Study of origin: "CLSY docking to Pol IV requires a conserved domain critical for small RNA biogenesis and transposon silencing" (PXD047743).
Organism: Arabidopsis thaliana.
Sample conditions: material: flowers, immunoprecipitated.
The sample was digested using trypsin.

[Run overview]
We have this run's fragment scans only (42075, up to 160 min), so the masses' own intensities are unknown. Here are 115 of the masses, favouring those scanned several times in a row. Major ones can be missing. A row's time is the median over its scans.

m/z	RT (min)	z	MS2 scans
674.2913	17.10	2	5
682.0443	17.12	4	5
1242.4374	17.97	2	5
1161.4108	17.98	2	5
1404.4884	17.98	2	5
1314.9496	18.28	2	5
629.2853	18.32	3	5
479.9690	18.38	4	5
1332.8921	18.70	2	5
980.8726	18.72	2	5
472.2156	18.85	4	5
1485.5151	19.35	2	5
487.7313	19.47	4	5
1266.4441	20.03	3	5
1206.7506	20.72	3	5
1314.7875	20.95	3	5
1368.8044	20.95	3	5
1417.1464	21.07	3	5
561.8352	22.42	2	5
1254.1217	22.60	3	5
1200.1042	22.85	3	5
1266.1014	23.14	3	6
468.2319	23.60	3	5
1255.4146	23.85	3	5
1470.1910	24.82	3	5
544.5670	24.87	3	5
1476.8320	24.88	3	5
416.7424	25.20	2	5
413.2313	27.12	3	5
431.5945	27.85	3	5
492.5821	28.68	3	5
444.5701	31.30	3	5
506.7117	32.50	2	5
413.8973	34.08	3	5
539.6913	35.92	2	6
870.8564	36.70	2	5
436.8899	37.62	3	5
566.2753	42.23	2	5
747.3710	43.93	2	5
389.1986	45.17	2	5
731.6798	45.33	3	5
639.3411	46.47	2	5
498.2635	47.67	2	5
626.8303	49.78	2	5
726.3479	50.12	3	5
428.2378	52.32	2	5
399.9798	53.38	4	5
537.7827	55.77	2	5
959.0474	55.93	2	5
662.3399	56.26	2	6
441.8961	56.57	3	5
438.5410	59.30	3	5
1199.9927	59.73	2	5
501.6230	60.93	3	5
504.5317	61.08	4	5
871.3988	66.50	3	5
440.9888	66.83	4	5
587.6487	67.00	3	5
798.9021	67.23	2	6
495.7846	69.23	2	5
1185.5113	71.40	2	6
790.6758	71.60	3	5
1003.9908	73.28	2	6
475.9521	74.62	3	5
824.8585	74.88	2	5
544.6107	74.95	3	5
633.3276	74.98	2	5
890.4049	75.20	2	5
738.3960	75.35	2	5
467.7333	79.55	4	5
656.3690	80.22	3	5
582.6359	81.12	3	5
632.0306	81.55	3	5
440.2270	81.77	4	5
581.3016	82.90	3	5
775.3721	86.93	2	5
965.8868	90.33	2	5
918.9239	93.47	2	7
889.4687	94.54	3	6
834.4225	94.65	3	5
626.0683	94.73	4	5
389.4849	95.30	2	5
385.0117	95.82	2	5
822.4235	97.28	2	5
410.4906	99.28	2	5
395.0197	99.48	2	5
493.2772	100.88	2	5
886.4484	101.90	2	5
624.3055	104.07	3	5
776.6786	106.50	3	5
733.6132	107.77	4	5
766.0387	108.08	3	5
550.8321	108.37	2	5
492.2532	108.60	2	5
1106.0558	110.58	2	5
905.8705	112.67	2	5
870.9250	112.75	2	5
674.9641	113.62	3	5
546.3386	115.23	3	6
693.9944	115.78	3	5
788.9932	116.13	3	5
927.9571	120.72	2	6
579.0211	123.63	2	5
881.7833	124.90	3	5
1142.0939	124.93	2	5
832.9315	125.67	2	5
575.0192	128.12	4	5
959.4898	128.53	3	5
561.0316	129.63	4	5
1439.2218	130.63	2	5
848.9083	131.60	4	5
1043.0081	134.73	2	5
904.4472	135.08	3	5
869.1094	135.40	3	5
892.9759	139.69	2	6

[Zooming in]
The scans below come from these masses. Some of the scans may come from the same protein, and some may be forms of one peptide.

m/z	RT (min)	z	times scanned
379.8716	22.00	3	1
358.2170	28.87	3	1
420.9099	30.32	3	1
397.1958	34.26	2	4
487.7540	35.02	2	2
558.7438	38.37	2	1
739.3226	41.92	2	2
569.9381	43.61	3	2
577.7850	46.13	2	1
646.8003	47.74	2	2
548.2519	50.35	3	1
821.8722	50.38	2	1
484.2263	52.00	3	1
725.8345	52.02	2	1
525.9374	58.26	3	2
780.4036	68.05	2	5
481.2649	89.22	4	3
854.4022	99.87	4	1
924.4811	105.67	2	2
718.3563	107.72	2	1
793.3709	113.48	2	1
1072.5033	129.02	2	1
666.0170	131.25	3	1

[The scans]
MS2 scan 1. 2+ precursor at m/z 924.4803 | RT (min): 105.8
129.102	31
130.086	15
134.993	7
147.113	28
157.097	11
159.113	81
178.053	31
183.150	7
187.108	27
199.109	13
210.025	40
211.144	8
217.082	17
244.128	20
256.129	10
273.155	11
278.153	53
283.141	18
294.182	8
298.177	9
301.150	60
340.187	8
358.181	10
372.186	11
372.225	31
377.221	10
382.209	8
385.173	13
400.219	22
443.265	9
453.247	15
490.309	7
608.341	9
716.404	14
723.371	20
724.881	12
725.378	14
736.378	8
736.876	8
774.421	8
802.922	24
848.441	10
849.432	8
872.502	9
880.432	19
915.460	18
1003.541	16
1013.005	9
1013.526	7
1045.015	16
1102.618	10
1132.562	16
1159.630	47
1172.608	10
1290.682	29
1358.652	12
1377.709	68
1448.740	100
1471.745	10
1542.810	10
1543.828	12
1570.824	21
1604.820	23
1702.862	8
Peak labels: 147.11 is y1 +K; 278.15 is y2 +M; 377.22 is y3 +V; 490.31 is y4 +L; 716.40 is y6 +PE; 872.50 is y7 +R; 1003.54 is y8 +M; 1102.62 is y9 +V; 1159.63 is y10 +G; 1290.68 is y11 +M; 1377.71 is y12 +S; 1448.74 is y13 +A; 724.88 is y13²⁺; 774.42 is y14²⁺ +V; 1604.82 is y15 +G; 802.92 is y15²⁺; 244.13 is b3 +SGV; 301.15 is b4 +G; 400.22 is b5 +V; 1132.56 is b12; 1358.65 is b14 +PE; 1471.75 is b15 +L; 736.38 is b15²⁺; 1570.82 is b16 +V; 129.10 is y1-H2O; 130.09 is y1-NH3; 283.14 is b4-H2O; 382.21 is b5-H2O; 453.25 is b6-H2O; 273.16 is a4; 372.23 is a5; 1542.81 is a16; 915.46 is parent-H2O²⁺; 157.10 is int. GV; 340.19 is int. PEL; 725.38 is y13²⁺ 13C; 736.88 is b15²⁺ 13C
Proposed sequence: SGVGVASMGVMRPELVMK, 99%

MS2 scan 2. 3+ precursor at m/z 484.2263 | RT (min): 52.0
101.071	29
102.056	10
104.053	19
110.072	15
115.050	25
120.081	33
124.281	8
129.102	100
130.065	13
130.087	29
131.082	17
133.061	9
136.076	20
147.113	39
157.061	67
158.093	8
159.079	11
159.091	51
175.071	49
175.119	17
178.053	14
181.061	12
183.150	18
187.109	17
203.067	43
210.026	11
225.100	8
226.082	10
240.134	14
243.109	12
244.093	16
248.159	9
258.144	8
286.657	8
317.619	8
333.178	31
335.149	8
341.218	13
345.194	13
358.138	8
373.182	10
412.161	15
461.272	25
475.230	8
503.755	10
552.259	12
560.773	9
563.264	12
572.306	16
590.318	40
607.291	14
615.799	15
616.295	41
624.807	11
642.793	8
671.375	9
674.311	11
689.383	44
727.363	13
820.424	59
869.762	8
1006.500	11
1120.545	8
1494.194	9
Peak labels: 147.11 is y1 +K; 333.18 is y3 +GE; 461.27 is y4 +K; 590.32 is y5 +E; 689.38 is y6 +V; 345.19 is y6²⁺; 820.42 is y7 +M; 1006.50 is y8 +W; 503.76 is y8²⁺; 1120.55 is y9 +N; 560.77 is y9²⁺; 624.81 is y10²⁺ +Q; 203.07 is b2 +SD; 129.10 is y1-H2O; 130.09 is y1-NH3; 258.14 is y2-H2O; 572.31 is y5-H2O; 286.66 is y5-H2O²⁺; 671.38 is y6-H2O; 552.26 is y9-NH3²⁺; 615.80 is y10-H2O²⁺; 616.30 is y10-NH3²⁺; 175.07 is a2; 243.11 is int. QN; 244.09 is int. DQ; 358.14 is int. DQN; 101.07 is Imm-Q; 102.06 is Imm-E; 104.05 is Imm-M; 159.09 is Imm-W
Proposed sequence: SDQNWMVEKGEK, 99%

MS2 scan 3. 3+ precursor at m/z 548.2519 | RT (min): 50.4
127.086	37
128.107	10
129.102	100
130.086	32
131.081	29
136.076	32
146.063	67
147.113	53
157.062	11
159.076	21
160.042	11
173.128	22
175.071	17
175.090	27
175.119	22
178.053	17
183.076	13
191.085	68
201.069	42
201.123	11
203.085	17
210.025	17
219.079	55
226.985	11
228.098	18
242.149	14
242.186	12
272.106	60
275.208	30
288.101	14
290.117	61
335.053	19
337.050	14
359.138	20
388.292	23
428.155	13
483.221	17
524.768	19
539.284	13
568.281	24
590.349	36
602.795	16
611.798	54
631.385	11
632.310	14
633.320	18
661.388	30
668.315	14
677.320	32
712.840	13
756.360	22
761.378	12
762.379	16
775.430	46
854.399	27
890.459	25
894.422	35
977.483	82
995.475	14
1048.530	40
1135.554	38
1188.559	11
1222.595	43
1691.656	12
Peak labels: 147.11 is y1 +K; 275.21 is y2 +K; 388.29 is y3 +L; 590.35 is y5 +SD; 661.39 is y6 +A; 775.43 is y7 +N; 890.46 is y8 +D; 977.48 is y9 +S; 1048.53 is y10 +A; 524.77 is y10²⁺; 1135.55 is y11 +S; 568.28 is y11²⁺; 1222.60 is y12 +S; 611.80 is y12²⁺; 677.32 is y13²⁺ +M; 712.84 is y14²⁺ +A; 756.36 is y15²⁺ +S; 219.08 is b2 +MS; 290.12 is b3 +A; 129.10 is y1-H2O; 130.09 is y1-NH3; 602.80 is y12-H2O²⁺; 668.32 is y13-H2O²⁺; 201.07 is b2-H2O; 272.11 is b3-H2O; 191.09 is a2; 131.08 is int. SA-CO; 157.06 is int. SS-H2O; 159.08 is int. SA; 175.07 is int. SS; 175.09 is int. AM-CO; 203.09 is int. AM; 242.19 is int. LK
Proposed sequence: MSAMSSASDNASDLKK, 99%

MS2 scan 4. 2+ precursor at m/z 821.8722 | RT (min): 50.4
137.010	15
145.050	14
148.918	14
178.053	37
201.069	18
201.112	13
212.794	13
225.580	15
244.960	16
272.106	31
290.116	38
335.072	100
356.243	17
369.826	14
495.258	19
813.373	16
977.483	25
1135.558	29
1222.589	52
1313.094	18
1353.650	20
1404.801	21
The same neutral mass as scan 3, in a different charge state and at about the same time. Recurring here: scan 3's b3, y9, y11 and y12.
Peak labels: 977.48 is y9; 1135.56 is y11 +SA; 1222.59 is y12 +S; 290.12 is b3 +MSA; 201.07 is b2-H2O; 272.11 is b3-H2O
Proposed sequence: MSAMSSASDNASDLKK, 90%

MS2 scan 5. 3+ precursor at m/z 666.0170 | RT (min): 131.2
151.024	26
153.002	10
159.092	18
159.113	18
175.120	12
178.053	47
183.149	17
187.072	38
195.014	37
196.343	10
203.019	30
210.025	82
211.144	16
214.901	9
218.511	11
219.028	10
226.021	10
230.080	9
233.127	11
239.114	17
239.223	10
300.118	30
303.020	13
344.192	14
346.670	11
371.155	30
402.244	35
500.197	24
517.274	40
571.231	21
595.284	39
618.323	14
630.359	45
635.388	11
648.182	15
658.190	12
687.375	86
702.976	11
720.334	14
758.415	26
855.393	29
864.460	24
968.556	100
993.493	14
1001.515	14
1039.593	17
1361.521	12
Peak labels: 175.12 is y1 +R; 687.38 is y6; 344.19 is y6²⁺; 758.42 is y7 +A; 968.56 is y9 +PL; 1039.59 is y10 +A; 300.12 is b3 +(ac)-AGE; 371.16 is b4 +A; 500.20 is b5 +E; 571.23 is b6 +A
Proposed sequence: (ac)-AGEAEALATTAPLAPVTSQR, 90%

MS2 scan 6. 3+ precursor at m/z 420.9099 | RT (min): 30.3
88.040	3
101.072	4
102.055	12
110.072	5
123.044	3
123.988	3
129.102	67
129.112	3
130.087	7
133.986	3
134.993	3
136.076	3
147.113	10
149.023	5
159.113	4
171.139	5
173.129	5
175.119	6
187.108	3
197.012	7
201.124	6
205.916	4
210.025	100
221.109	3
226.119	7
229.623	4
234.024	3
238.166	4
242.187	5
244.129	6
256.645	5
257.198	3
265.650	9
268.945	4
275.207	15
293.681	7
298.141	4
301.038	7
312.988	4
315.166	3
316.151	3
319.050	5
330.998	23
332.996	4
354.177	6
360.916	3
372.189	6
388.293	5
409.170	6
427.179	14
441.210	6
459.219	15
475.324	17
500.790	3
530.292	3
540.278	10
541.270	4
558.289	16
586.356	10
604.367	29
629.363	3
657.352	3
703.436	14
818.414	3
Peak labels: 147.11 is y1 +K; 275.21 is y2 +K; 388.29 is y3 +I; 475.32 is y4 +S; 238.17 is y4²⁺; 604.37 is y5 +E; 703.44 is y6 +V; 244.13 is b2 +DK; 372.19 is b3 +Q; 459.22 is b4 +S; 558.29 is b5 +V; 657.35 is b6 +V; 129.10 is y1-H2O; 130.09 is y1-NH3; 257.20 is y2-H2O; 586.36 is y5-H2O; 293.68 is y5-H2O²⁺; 500.79 is y9-NH3²⁺; 226.12 is b2-H2O; 354.18 is b3-H2O; 441.21 is b4-H2O; 221.11 is b4-H2O²⁺; 540.28 is b5-H2O; 88.04 is a1; 530.29 is a5; 629.36 is a6; 298.14 is int. VES-H2O; 315.17 is int. QSV; 316.15 is int. VES; 101.07 is Imm-Q; 102.06 is Imm-E
Proposed sequence: DKQSVVESIKK, 99%

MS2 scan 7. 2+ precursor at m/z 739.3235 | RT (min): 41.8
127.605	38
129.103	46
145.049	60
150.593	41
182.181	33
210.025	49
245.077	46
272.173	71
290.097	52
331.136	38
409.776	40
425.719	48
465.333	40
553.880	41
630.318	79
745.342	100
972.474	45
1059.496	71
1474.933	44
Peak labels: 272.17 is y2 +PR; 630.32 is y6; 745.34 is y7 +D; 972.47 is y9 +QV; 1059.50 is y10 +S; 290.10 is b3 +SSD; 245.08 is int. DE
Proposed sequence: SSDESQVDSEAAPR, 90%

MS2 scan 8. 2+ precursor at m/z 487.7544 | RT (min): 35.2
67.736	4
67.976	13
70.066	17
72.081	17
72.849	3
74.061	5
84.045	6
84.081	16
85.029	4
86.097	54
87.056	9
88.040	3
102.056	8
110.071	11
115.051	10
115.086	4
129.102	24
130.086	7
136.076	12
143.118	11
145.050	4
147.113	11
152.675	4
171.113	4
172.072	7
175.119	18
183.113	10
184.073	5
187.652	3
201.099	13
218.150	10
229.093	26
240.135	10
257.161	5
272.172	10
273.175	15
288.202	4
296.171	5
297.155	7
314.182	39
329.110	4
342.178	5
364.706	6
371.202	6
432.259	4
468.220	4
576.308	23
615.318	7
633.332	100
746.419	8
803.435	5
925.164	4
Peak labels: 175.12 is y1 +R; 633.33 is y6; 746.42 is y7 +I; 229.09 is b2 +NN; 342.18 is b3 +I; 615.32 is y6-H2O; 364.71 is y7-H2O²⁺; 87.06 is a1; 201.10 is a2; 314.18 is a3; 143.12 is int. IG-CO; 171.11 is int. IG; 86.10 is Imm-L/I
Proposed sequence: NNINIGSSR, 80%

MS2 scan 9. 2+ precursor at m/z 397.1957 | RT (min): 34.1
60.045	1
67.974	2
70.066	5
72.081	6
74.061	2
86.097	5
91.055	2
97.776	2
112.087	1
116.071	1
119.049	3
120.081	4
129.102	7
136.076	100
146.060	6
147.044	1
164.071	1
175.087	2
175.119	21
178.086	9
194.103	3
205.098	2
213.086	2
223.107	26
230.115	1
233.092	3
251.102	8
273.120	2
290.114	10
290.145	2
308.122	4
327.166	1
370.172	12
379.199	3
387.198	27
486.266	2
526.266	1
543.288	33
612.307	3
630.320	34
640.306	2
Peak labels: 175.12 is y1 +R; 290.15 is y2 +D; 387.20 is y3 +P; 486.27 is y4 +V; 543.29 is y5 +G; 630.32 is y6 +S; 251.10 is b2 +YS; 308.12 is b3 +G; 273.12 is y2-NH3; 370.17 is y3-NH3; 526.27 is y5-NH3; 612.31 is y6-H2O; 233.09 is b2-H2O; 290.11 is b3-H2O; 223.11 is a2; 213.09 is int. PD; 60.05 is Imm-S; 70.07 is Imm-P; 72.08 is Imm-V; 112.09 is Imm-R-NH3; 136.08 is Imm-Y
Proposed sequence: YSGVPDR, 99%

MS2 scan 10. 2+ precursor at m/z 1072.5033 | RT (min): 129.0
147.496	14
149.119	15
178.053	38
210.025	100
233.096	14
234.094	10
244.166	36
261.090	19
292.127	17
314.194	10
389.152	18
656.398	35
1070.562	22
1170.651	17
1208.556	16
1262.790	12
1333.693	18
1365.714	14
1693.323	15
Peak labels: 244.17 is y2 +PK; 656.40 is y6; 1070.56 is y10; 261.09 is b2 +EM; 233.10 is a2; 389.15 is int. MEQ
Proposed sequence: EMMEQYYVGEIDPTTIPK, 60%

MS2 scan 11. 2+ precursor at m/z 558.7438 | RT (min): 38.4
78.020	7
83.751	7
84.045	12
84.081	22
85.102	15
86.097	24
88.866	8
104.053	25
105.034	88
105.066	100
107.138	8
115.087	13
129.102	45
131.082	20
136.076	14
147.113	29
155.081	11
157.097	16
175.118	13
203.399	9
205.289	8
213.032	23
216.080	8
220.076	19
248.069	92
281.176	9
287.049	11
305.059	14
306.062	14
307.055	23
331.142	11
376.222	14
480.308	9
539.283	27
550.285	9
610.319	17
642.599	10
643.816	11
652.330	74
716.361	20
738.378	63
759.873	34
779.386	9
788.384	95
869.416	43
Peak labels: 147.11 is y1 +K; 376.22 is y4 +GTA; 539.28 is y5 +Y; 610.32 is y6 +A; 738.38 is y8 +GA; 869.42 is y9 +M; 248.07 is b2 +SC(cam); 129.10 is y1-H2O; 220.08 is a2; 331.14 is int. MGAA; 84.08 is Imm-K-NH3; 104.05 is Imm-M; 136.08 is Imm-Y
Proposed sequence: SC(cam)MGAAYGTAK, 99%

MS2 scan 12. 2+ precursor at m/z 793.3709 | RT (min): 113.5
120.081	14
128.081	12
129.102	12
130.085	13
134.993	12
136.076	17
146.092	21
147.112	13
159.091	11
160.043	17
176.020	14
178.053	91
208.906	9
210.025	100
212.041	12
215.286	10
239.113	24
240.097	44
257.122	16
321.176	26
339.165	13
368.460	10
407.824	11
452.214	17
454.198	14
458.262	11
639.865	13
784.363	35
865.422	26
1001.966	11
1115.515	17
Peak labels: 147.11 is y1 +K; 321.18 is y3 +SS; 452.21 is y4 +M; 865.42 is y7 +WNL; 1115.52 is y9 +SY; 257.12 is b2 +QQ; 129.10 is y1-H2O; 130.09 is y1-NH3; 239.11 is b2-H2O; 240.10 is b2-NH3; 339.17 is b3-NH3; 784.36 is parent-H2O²⁺; 136.08 is Imm-Y; 159.09 is Imm-W
Proposed sequence: QQVDSYWNLMSSK, 99%

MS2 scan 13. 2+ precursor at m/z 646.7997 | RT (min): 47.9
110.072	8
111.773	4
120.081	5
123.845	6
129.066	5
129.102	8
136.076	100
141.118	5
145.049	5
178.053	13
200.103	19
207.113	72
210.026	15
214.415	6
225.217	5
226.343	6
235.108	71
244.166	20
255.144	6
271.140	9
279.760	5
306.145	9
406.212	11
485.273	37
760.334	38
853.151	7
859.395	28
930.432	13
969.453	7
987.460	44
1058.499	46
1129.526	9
Peak labels: 244.17 is y2 +PK; 485.27 is y5 +PGS; 760.33 is y7 +DC(cam); 859.40 is y8 +V; 930.43 is y9 +A; 987.46 is y10 +G; 1058.50 is y11 +A; 1129.53 is y12 +A; 235.11 is b2 +YA; 306.15 is b3 +A; 129.10 is y1-H2O; 969.45 is y10-H2O; 207.11 is a2; 129.07 is int. AG; 200.10 is int. AAG; 271.14 is int. AAGA; 136.08 is Imm-Y
Proposed sequence: YAAGAVDC(cam)PGSPK, 99%

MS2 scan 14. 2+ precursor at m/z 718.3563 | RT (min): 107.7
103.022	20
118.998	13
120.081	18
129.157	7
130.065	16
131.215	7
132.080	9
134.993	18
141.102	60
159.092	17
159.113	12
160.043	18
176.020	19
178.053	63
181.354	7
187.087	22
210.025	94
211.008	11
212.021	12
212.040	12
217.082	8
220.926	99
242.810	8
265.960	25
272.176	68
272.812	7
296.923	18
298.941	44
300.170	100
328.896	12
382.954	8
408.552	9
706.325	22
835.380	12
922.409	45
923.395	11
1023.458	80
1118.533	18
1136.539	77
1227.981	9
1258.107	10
Peak labels: 835.38 is y7; 922.41 is y8 +S; 1023.46 is y9 +T; 1136.54 is y10 +L; 300.17 is b2 +LW; 217.08 is y2-H2O; 1118.53 is y10-H2O; 272.18 is a2; 159.09 is Imm-W
Proposed sequence: LWLTSESLRDSE, 90%

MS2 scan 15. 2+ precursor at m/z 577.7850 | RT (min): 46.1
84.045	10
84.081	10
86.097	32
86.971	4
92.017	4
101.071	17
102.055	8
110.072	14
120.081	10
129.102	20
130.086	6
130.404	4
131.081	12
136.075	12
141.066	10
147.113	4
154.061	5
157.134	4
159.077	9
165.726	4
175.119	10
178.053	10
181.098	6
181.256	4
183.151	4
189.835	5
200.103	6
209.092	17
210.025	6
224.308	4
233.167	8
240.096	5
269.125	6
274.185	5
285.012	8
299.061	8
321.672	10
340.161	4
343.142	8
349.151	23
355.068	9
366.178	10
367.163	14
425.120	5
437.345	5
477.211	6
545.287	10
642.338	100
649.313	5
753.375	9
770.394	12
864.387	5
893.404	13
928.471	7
Peak labels: 175.12 is y1 +R; 545.29 is y4 +PLC(cam); 642.34 is y5 +P; 321.67 is y5²⁺; 770.39 is y6 +Q; 928.47 is y8 +GT; 753.38 is y6-NH3; 209.09 is b2-H2O; 367.16 is b4-H2O; 102.06 is a1; 131.08 is int. GT-CO; 141.07 is int. GT-H2O; 159.08 is int. GT; 84.05 is Imm-E-H2O; 86.10 is Imm-L/I; 101.07 is Imm-Q
Proposed sequence: EPGTQPPLC(cam)R, 99%

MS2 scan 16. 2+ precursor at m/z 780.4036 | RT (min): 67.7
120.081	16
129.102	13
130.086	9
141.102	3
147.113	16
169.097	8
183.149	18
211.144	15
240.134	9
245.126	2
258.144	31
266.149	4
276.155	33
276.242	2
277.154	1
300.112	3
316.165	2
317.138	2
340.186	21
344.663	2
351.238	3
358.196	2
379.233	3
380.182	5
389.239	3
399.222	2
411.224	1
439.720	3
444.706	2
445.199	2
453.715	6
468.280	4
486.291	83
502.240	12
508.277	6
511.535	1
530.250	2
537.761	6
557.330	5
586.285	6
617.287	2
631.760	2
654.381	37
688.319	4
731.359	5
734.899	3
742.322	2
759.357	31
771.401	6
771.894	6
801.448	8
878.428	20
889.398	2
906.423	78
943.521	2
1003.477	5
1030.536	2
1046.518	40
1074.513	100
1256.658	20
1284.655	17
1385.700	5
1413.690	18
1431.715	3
Peak labels: 147.11 is y1 +K; 276.16 is y2 +E; 389.24 is y3 +I; 486.29 is y4 +P; 557.33 is y5 +A; 654.38 is y6 +P; 801.45 is y7 +F; 943.52 is y9 +AA; 317.14 is b2 +C(cam)R; 530.25 is b4 +VN; 617.29 is b5 +S; 688.32 is b6 +A; 759.36 is b7 +A; 380.18 is b7²⁺; 906.42 is b8 +F; 453.72 is b8²⁺; 1003.48 is b9 +P; 502.24 is b9²⁺; 1074.51 is b10 +A; 537.76 is b10²⁺; 586.29 is b11²⁺ +P; 1284.66 is b12 +I; 1413.69 is b13 +E; 129.10 is y1-H2O; 130.09 is y1-NH3; 258.14 is y2-H2O; 468.28 is y4-H2O; 300.11 is b2-NH3; 742.32 is b7-NH3; 889.40 is b8-NH3; 444.71 is b8-H2O²⁺; 445.20 is b8-NH3²⁺; 731.36 is a7; 878.43 is a8; 1046.52 is a10; 1256.66 is a12; 1385.70 is a13; 771.40 is parent-H2O²⁺; 771.89 is parent-NH3²⁺; 141.10 is int. PA-CO; 169.10 is int. PA; 183.15 is int. PI-CO; 211.14 is int. PI; 245.13 is int. FP; 266.15 is int. PAP; 316.17 is int. AFP; 340.19 is int. PIE; 379.23 is int. PAPI; 411.22 is int. APIE; 508.28 is int. PAPIE; 120.08 is Imm-F
Proposed sequence: C(cam)RVNSAAFPAPIEK, 99%

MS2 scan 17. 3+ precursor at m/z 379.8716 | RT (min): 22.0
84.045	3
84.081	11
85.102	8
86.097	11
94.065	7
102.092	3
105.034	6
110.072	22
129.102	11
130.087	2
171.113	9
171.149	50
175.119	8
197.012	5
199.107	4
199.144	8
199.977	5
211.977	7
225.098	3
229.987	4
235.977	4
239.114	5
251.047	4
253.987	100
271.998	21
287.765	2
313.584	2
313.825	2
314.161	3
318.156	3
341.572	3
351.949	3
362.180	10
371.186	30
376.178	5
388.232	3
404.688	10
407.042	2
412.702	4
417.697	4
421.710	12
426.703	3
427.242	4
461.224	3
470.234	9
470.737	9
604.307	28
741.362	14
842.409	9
Peak labels: 175.12 is y1 +R; 388.23 is y3 +NV; 604.31 is y5 +SE; 741.36 is y6 +H; 371.19 is y6²⁺; 842.41 is y7 +T; 421.71 is y7²⁺; 470.23 is y8²⁺ +P; 313.83 is y8³⁺; 199.14 is b2 +VV; 362.18 is y6-H2O²⁺; 412.70 is y7-H2O²⁺; 171.15 is a2; 171.11 is int. PT-CO; 199.11 is int. PT; 225.10 is int. HS; 239.11 is int. TH; 84.05 is Imm-E-H2O; 110.07 is Imm-H; 314.16 is y8³⁺ 13C; 470.74 is y8²⁺ 13C
Proposed sequence: VVPTHSENVR, 99%

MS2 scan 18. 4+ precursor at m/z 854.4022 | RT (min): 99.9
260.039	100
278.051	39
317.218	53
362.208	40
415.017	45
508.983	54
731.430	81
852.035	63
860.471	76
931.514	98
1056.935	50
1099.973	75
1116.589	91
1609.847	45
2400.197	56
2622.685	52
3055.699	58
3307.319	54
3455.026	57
Peak labels: 317.22 is y3 +VAK; 731.43 is y7; 860.47 is y8 +E; 931.51 is y9 +A; 1116.59 is y11 +AN; 1099.97 is b21²⁺; 852.04 is b25³⁺
Proposed sequence: KLGSSYLSGDDDNGDTKQDDSVANAEDSLVVAK as its M+1 isotope, 55%

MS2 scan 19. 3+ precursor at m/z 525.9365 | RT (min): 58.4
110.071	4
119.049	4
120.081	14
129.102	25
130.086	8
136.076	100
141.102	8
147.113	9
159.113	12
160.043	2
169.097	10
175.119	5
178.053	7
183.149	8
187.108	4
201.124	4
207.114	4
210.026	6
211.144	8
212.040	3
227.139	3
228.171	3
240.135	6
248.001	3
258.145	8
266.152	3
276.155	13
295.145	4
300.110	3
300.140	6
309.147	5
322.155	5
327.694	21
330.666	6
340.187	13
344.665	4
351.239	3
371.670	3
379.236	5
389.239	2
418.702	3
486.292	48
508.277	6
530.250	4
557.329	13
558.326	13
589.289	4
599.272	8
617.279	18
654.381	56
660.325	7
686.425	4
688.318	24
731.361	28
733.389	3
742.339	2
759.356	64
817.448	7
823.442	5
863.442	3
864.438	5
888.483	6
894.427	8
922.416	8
Peak labels: no assignments
Proposed sequence: none found

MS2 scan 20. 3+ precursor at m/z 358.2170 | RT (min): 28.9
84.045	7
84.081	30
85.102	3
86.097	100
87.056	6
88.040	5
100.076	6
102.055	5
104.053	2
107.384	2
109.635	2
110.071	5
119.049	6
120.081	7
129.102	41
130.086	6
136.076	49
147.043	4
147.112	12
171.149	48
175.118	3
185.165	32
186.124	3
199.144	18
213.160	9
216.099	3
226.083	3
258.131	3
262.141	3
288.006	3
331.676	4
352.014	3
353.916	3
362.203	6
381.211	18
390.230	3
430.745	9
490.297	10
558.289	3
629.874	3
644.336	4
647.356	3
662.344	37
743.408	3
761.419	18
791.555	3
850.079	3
Peak labels: 147.11 is y1 +K; 362.20 is y4 +GTG; 490.30 is y5 +K; 662.34 is y7 +GD; 331.68 is y7²⁺; 761.42 is y8 +V; 381.21 is y8²⁺; 430.75 is y9²⁺ +V; 213.16 is b2 +IV; 129.10 is y1-H2O; 130.09 is y1-NH3; 186.12 is y2-H2O; 644.34 is y7-H2O; 743.41 is y8-H2O; 185.17 is a2; 171.15 is int. VV-CO; 199.14 is int. VV; 216.10 is int. GTG; 84.08 is Imm-K-NH3; 86.10 is Imm-L/I; 88.04 is Imm-D
Proposed sequence: IVVVGDKGTGK, 99%

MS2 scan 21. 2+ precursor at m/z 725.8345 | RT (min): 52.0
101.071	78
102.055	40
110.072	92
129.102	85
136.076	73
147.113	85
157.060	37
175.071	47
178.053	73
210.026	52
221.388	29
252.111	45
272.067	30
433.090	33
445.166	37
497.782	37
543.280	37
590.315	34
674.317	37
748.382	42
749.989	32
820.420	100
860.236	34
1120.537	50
Same neutral mass as scan 2, in a different charge state and at about the same time. Shared peaks include that scan's y1, y5, y7 and y9.
Peak labels: 147.11 is y1 +K; 590.32 is y5; 820.42 is y7 +MV; 1120.54 is y9 +NW; 445.17 is b4; 129.10 is y1-H2O; 175.07 is a2; 101.07 is Imm-Q; 102.06 is Imm-E
Proposed sequence: SDQNWMVEKGEK, 90%

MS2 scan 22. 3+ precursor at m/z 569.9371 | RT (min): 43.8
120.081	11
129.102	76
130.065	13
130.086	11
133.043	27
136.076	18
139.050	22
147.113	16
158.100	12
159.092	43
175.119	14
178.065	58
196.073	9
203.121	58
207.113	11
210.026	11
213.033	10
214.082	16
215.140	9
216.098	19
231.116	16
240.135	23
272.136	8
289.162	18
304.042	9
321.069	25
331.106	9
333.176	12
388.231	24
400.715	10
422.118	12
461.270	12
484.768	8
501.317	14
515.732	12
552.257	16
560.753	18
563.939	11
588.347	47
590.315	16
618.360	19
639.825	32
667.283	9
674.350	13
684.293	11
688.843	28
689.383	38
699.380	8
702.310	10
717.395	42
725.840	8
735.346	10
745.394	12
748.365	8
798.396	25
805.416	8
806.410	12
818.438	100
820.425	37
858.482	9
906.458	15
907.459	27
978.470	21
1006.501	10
Relative to scan 2, this peptide measures about 257.13 Da heavier. Shared peaks include that scan's y1, y3, y4, y5, y6, y7 and y8.
Peak labels: 147.11 is y1 +K; 333.18 is y3 +GE; 461.27 is y4 +K; 590.32 is y5 +E; 689.38 is y6 +V; 820.43 is y7 +M; 1006.50 is y8 +W; 725.84 is y12²⁺; 702.31 is b6; 129.10 is y1-H2O; 130.09 is y1-NH3; 552.26 is y9-NH3²⁺; 240.14 is b2-H2O; 684.29 is b6-H2O; 563.94 is parent-H2O³⁺; 159.09 is Imm-W
Proposed sequence: EKSDQNWMVEKGEK, 99%

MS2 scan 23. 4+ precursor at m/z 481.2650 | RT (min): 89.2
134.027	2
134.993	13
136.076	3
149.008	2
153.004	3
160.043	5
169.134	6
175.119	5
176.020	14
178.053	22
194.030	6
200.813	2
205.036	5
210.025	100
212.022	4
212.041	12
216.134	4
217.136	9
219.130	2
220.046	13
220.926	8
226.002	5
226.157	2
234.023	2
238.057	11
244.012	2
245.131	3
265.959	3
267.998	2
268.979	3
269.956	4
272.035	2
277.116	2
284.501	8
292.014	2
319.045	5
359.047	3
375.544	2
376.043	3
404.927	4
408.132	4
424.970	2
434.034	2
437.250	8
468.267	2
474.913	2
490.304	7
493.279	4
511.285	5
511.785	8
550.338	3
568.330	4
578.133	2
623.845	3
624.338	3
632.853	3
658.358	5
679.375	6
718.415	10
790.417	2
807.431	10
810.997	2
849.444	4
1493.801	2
Peak labels: 175.12 is y1 +R; 437.25 is y3 +YV; 219.13 is y3²⁺; 550.34 is y4 +L; 679.38 is y5 +E; 807.43 is y6 +Q; 468.27 is y7²⁺ +K; 511.79 is y8²⁺ +S; 568.33 is y9²⁺ +L; 632.85 is y10²⁺ +E; 226.16 is b2 +KP; 511.29 is b5 +SPT; 658.36 is b6 +F; 790.42 is y6-NH3; 623.85 is y10-H2O²⁺; 624.34 is y10-NH3²⁺; 493.28 is b5-H2O; 136.08 is Imm-Y
Proposed sequence: KPSPTFELSKQELYVR, 99%

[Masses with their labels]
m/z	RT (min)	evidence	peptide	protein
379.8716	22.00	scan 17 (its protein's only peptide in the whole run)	VVPTHSENVR	MED20A (rests on one peptide)
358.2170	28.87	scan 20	IVVVGDKGTGK	MIRO1
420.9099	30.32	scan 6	DKQSVVESIKK	At1g04430
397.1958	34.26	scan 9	YSGVPDR	-
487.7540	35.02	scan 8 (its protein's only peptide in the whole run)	NNINIGSSR (uncertain)	CYP702A3 (A0A178UT62), if the peptide is right (rests on one peptide)
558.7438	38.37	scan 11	SC(cam)MGAAYGTAK	VHA-c2 (or a close relative)
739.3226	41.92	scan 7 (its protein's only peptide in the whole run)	SSDESQVDSEAAPR	MOT2 (rests on one peptide)
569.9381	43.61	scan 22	EKSDQNWMVEKGEK	At1g04430
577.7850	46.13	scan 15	EPGTQPPLC(cam)R	At1g04430 (or a close relative)
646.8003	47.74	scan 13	YAAGAVDC(cam)PGSPK	MIRO1
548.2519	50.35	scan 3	MSAMSSASDNASDLKK	ATPC1
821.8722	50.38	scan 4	MSAMSSASDNASDLKK	ATPC1
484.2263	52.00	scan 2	SDQNWMVEKGEK	At1g04430
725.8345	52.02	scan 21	SDQNWMVEKGEK	At1g04430
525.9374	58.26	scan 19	no label	-
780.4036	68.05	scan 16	C(cam)RVNSAAFPAPIEK	-
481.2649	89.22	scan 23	KPSPTFELSKQELYVR	ndhH
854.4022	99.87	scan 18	KLGSSYLSGDDDNGDTKQDDSVANAEDSLVVAK as its M+1 isotope (uncertain)	At1g04430, if the peptide is right
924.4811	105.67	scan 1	SGVGVASMGVMRPELVMK	VHA-c2 (or a close relative)
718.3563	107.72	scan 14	LWLTSESLRDSE	At1g04430
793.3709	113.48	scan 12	QQVDSYWNLMSSK	At1g04430
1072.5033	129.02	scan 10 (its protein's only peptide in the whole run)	EMMEQYYVGEIDPTTIPK (uncertain)	CYTB5-B, if the peptide is right (rests on one peptide)
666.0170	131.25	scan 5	(ac)-AGEAEALATTAPLAPVTSQR	PXG3

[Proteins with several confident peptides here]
- Scans 1 and 11: 2 peptides of V-type proton ATPase subunit c2 (VHA-c2, P59228). These scans cover residues 26-54 of its 165 residues. Each could also come from a close relative.
- Scans 2, 6, 12, 14, 15, 21 and 22: 6 peptides of Probable methyltransferase PMT8 (At1g04430, Q940J9). These scans cover residues 165-178, 368-377, 442-454, 562-572 and 612-623 of its 623 residues. 1 of the peptides could also come from a close relative. Scan 18 may belong here too.
- Scans 13 and 20: 2 peptides of Mitochondrial Rho GTPase 1 (MIRO1, Q8RXF8). These scans cover residues 4-16 and 20-30 of its 648 residues.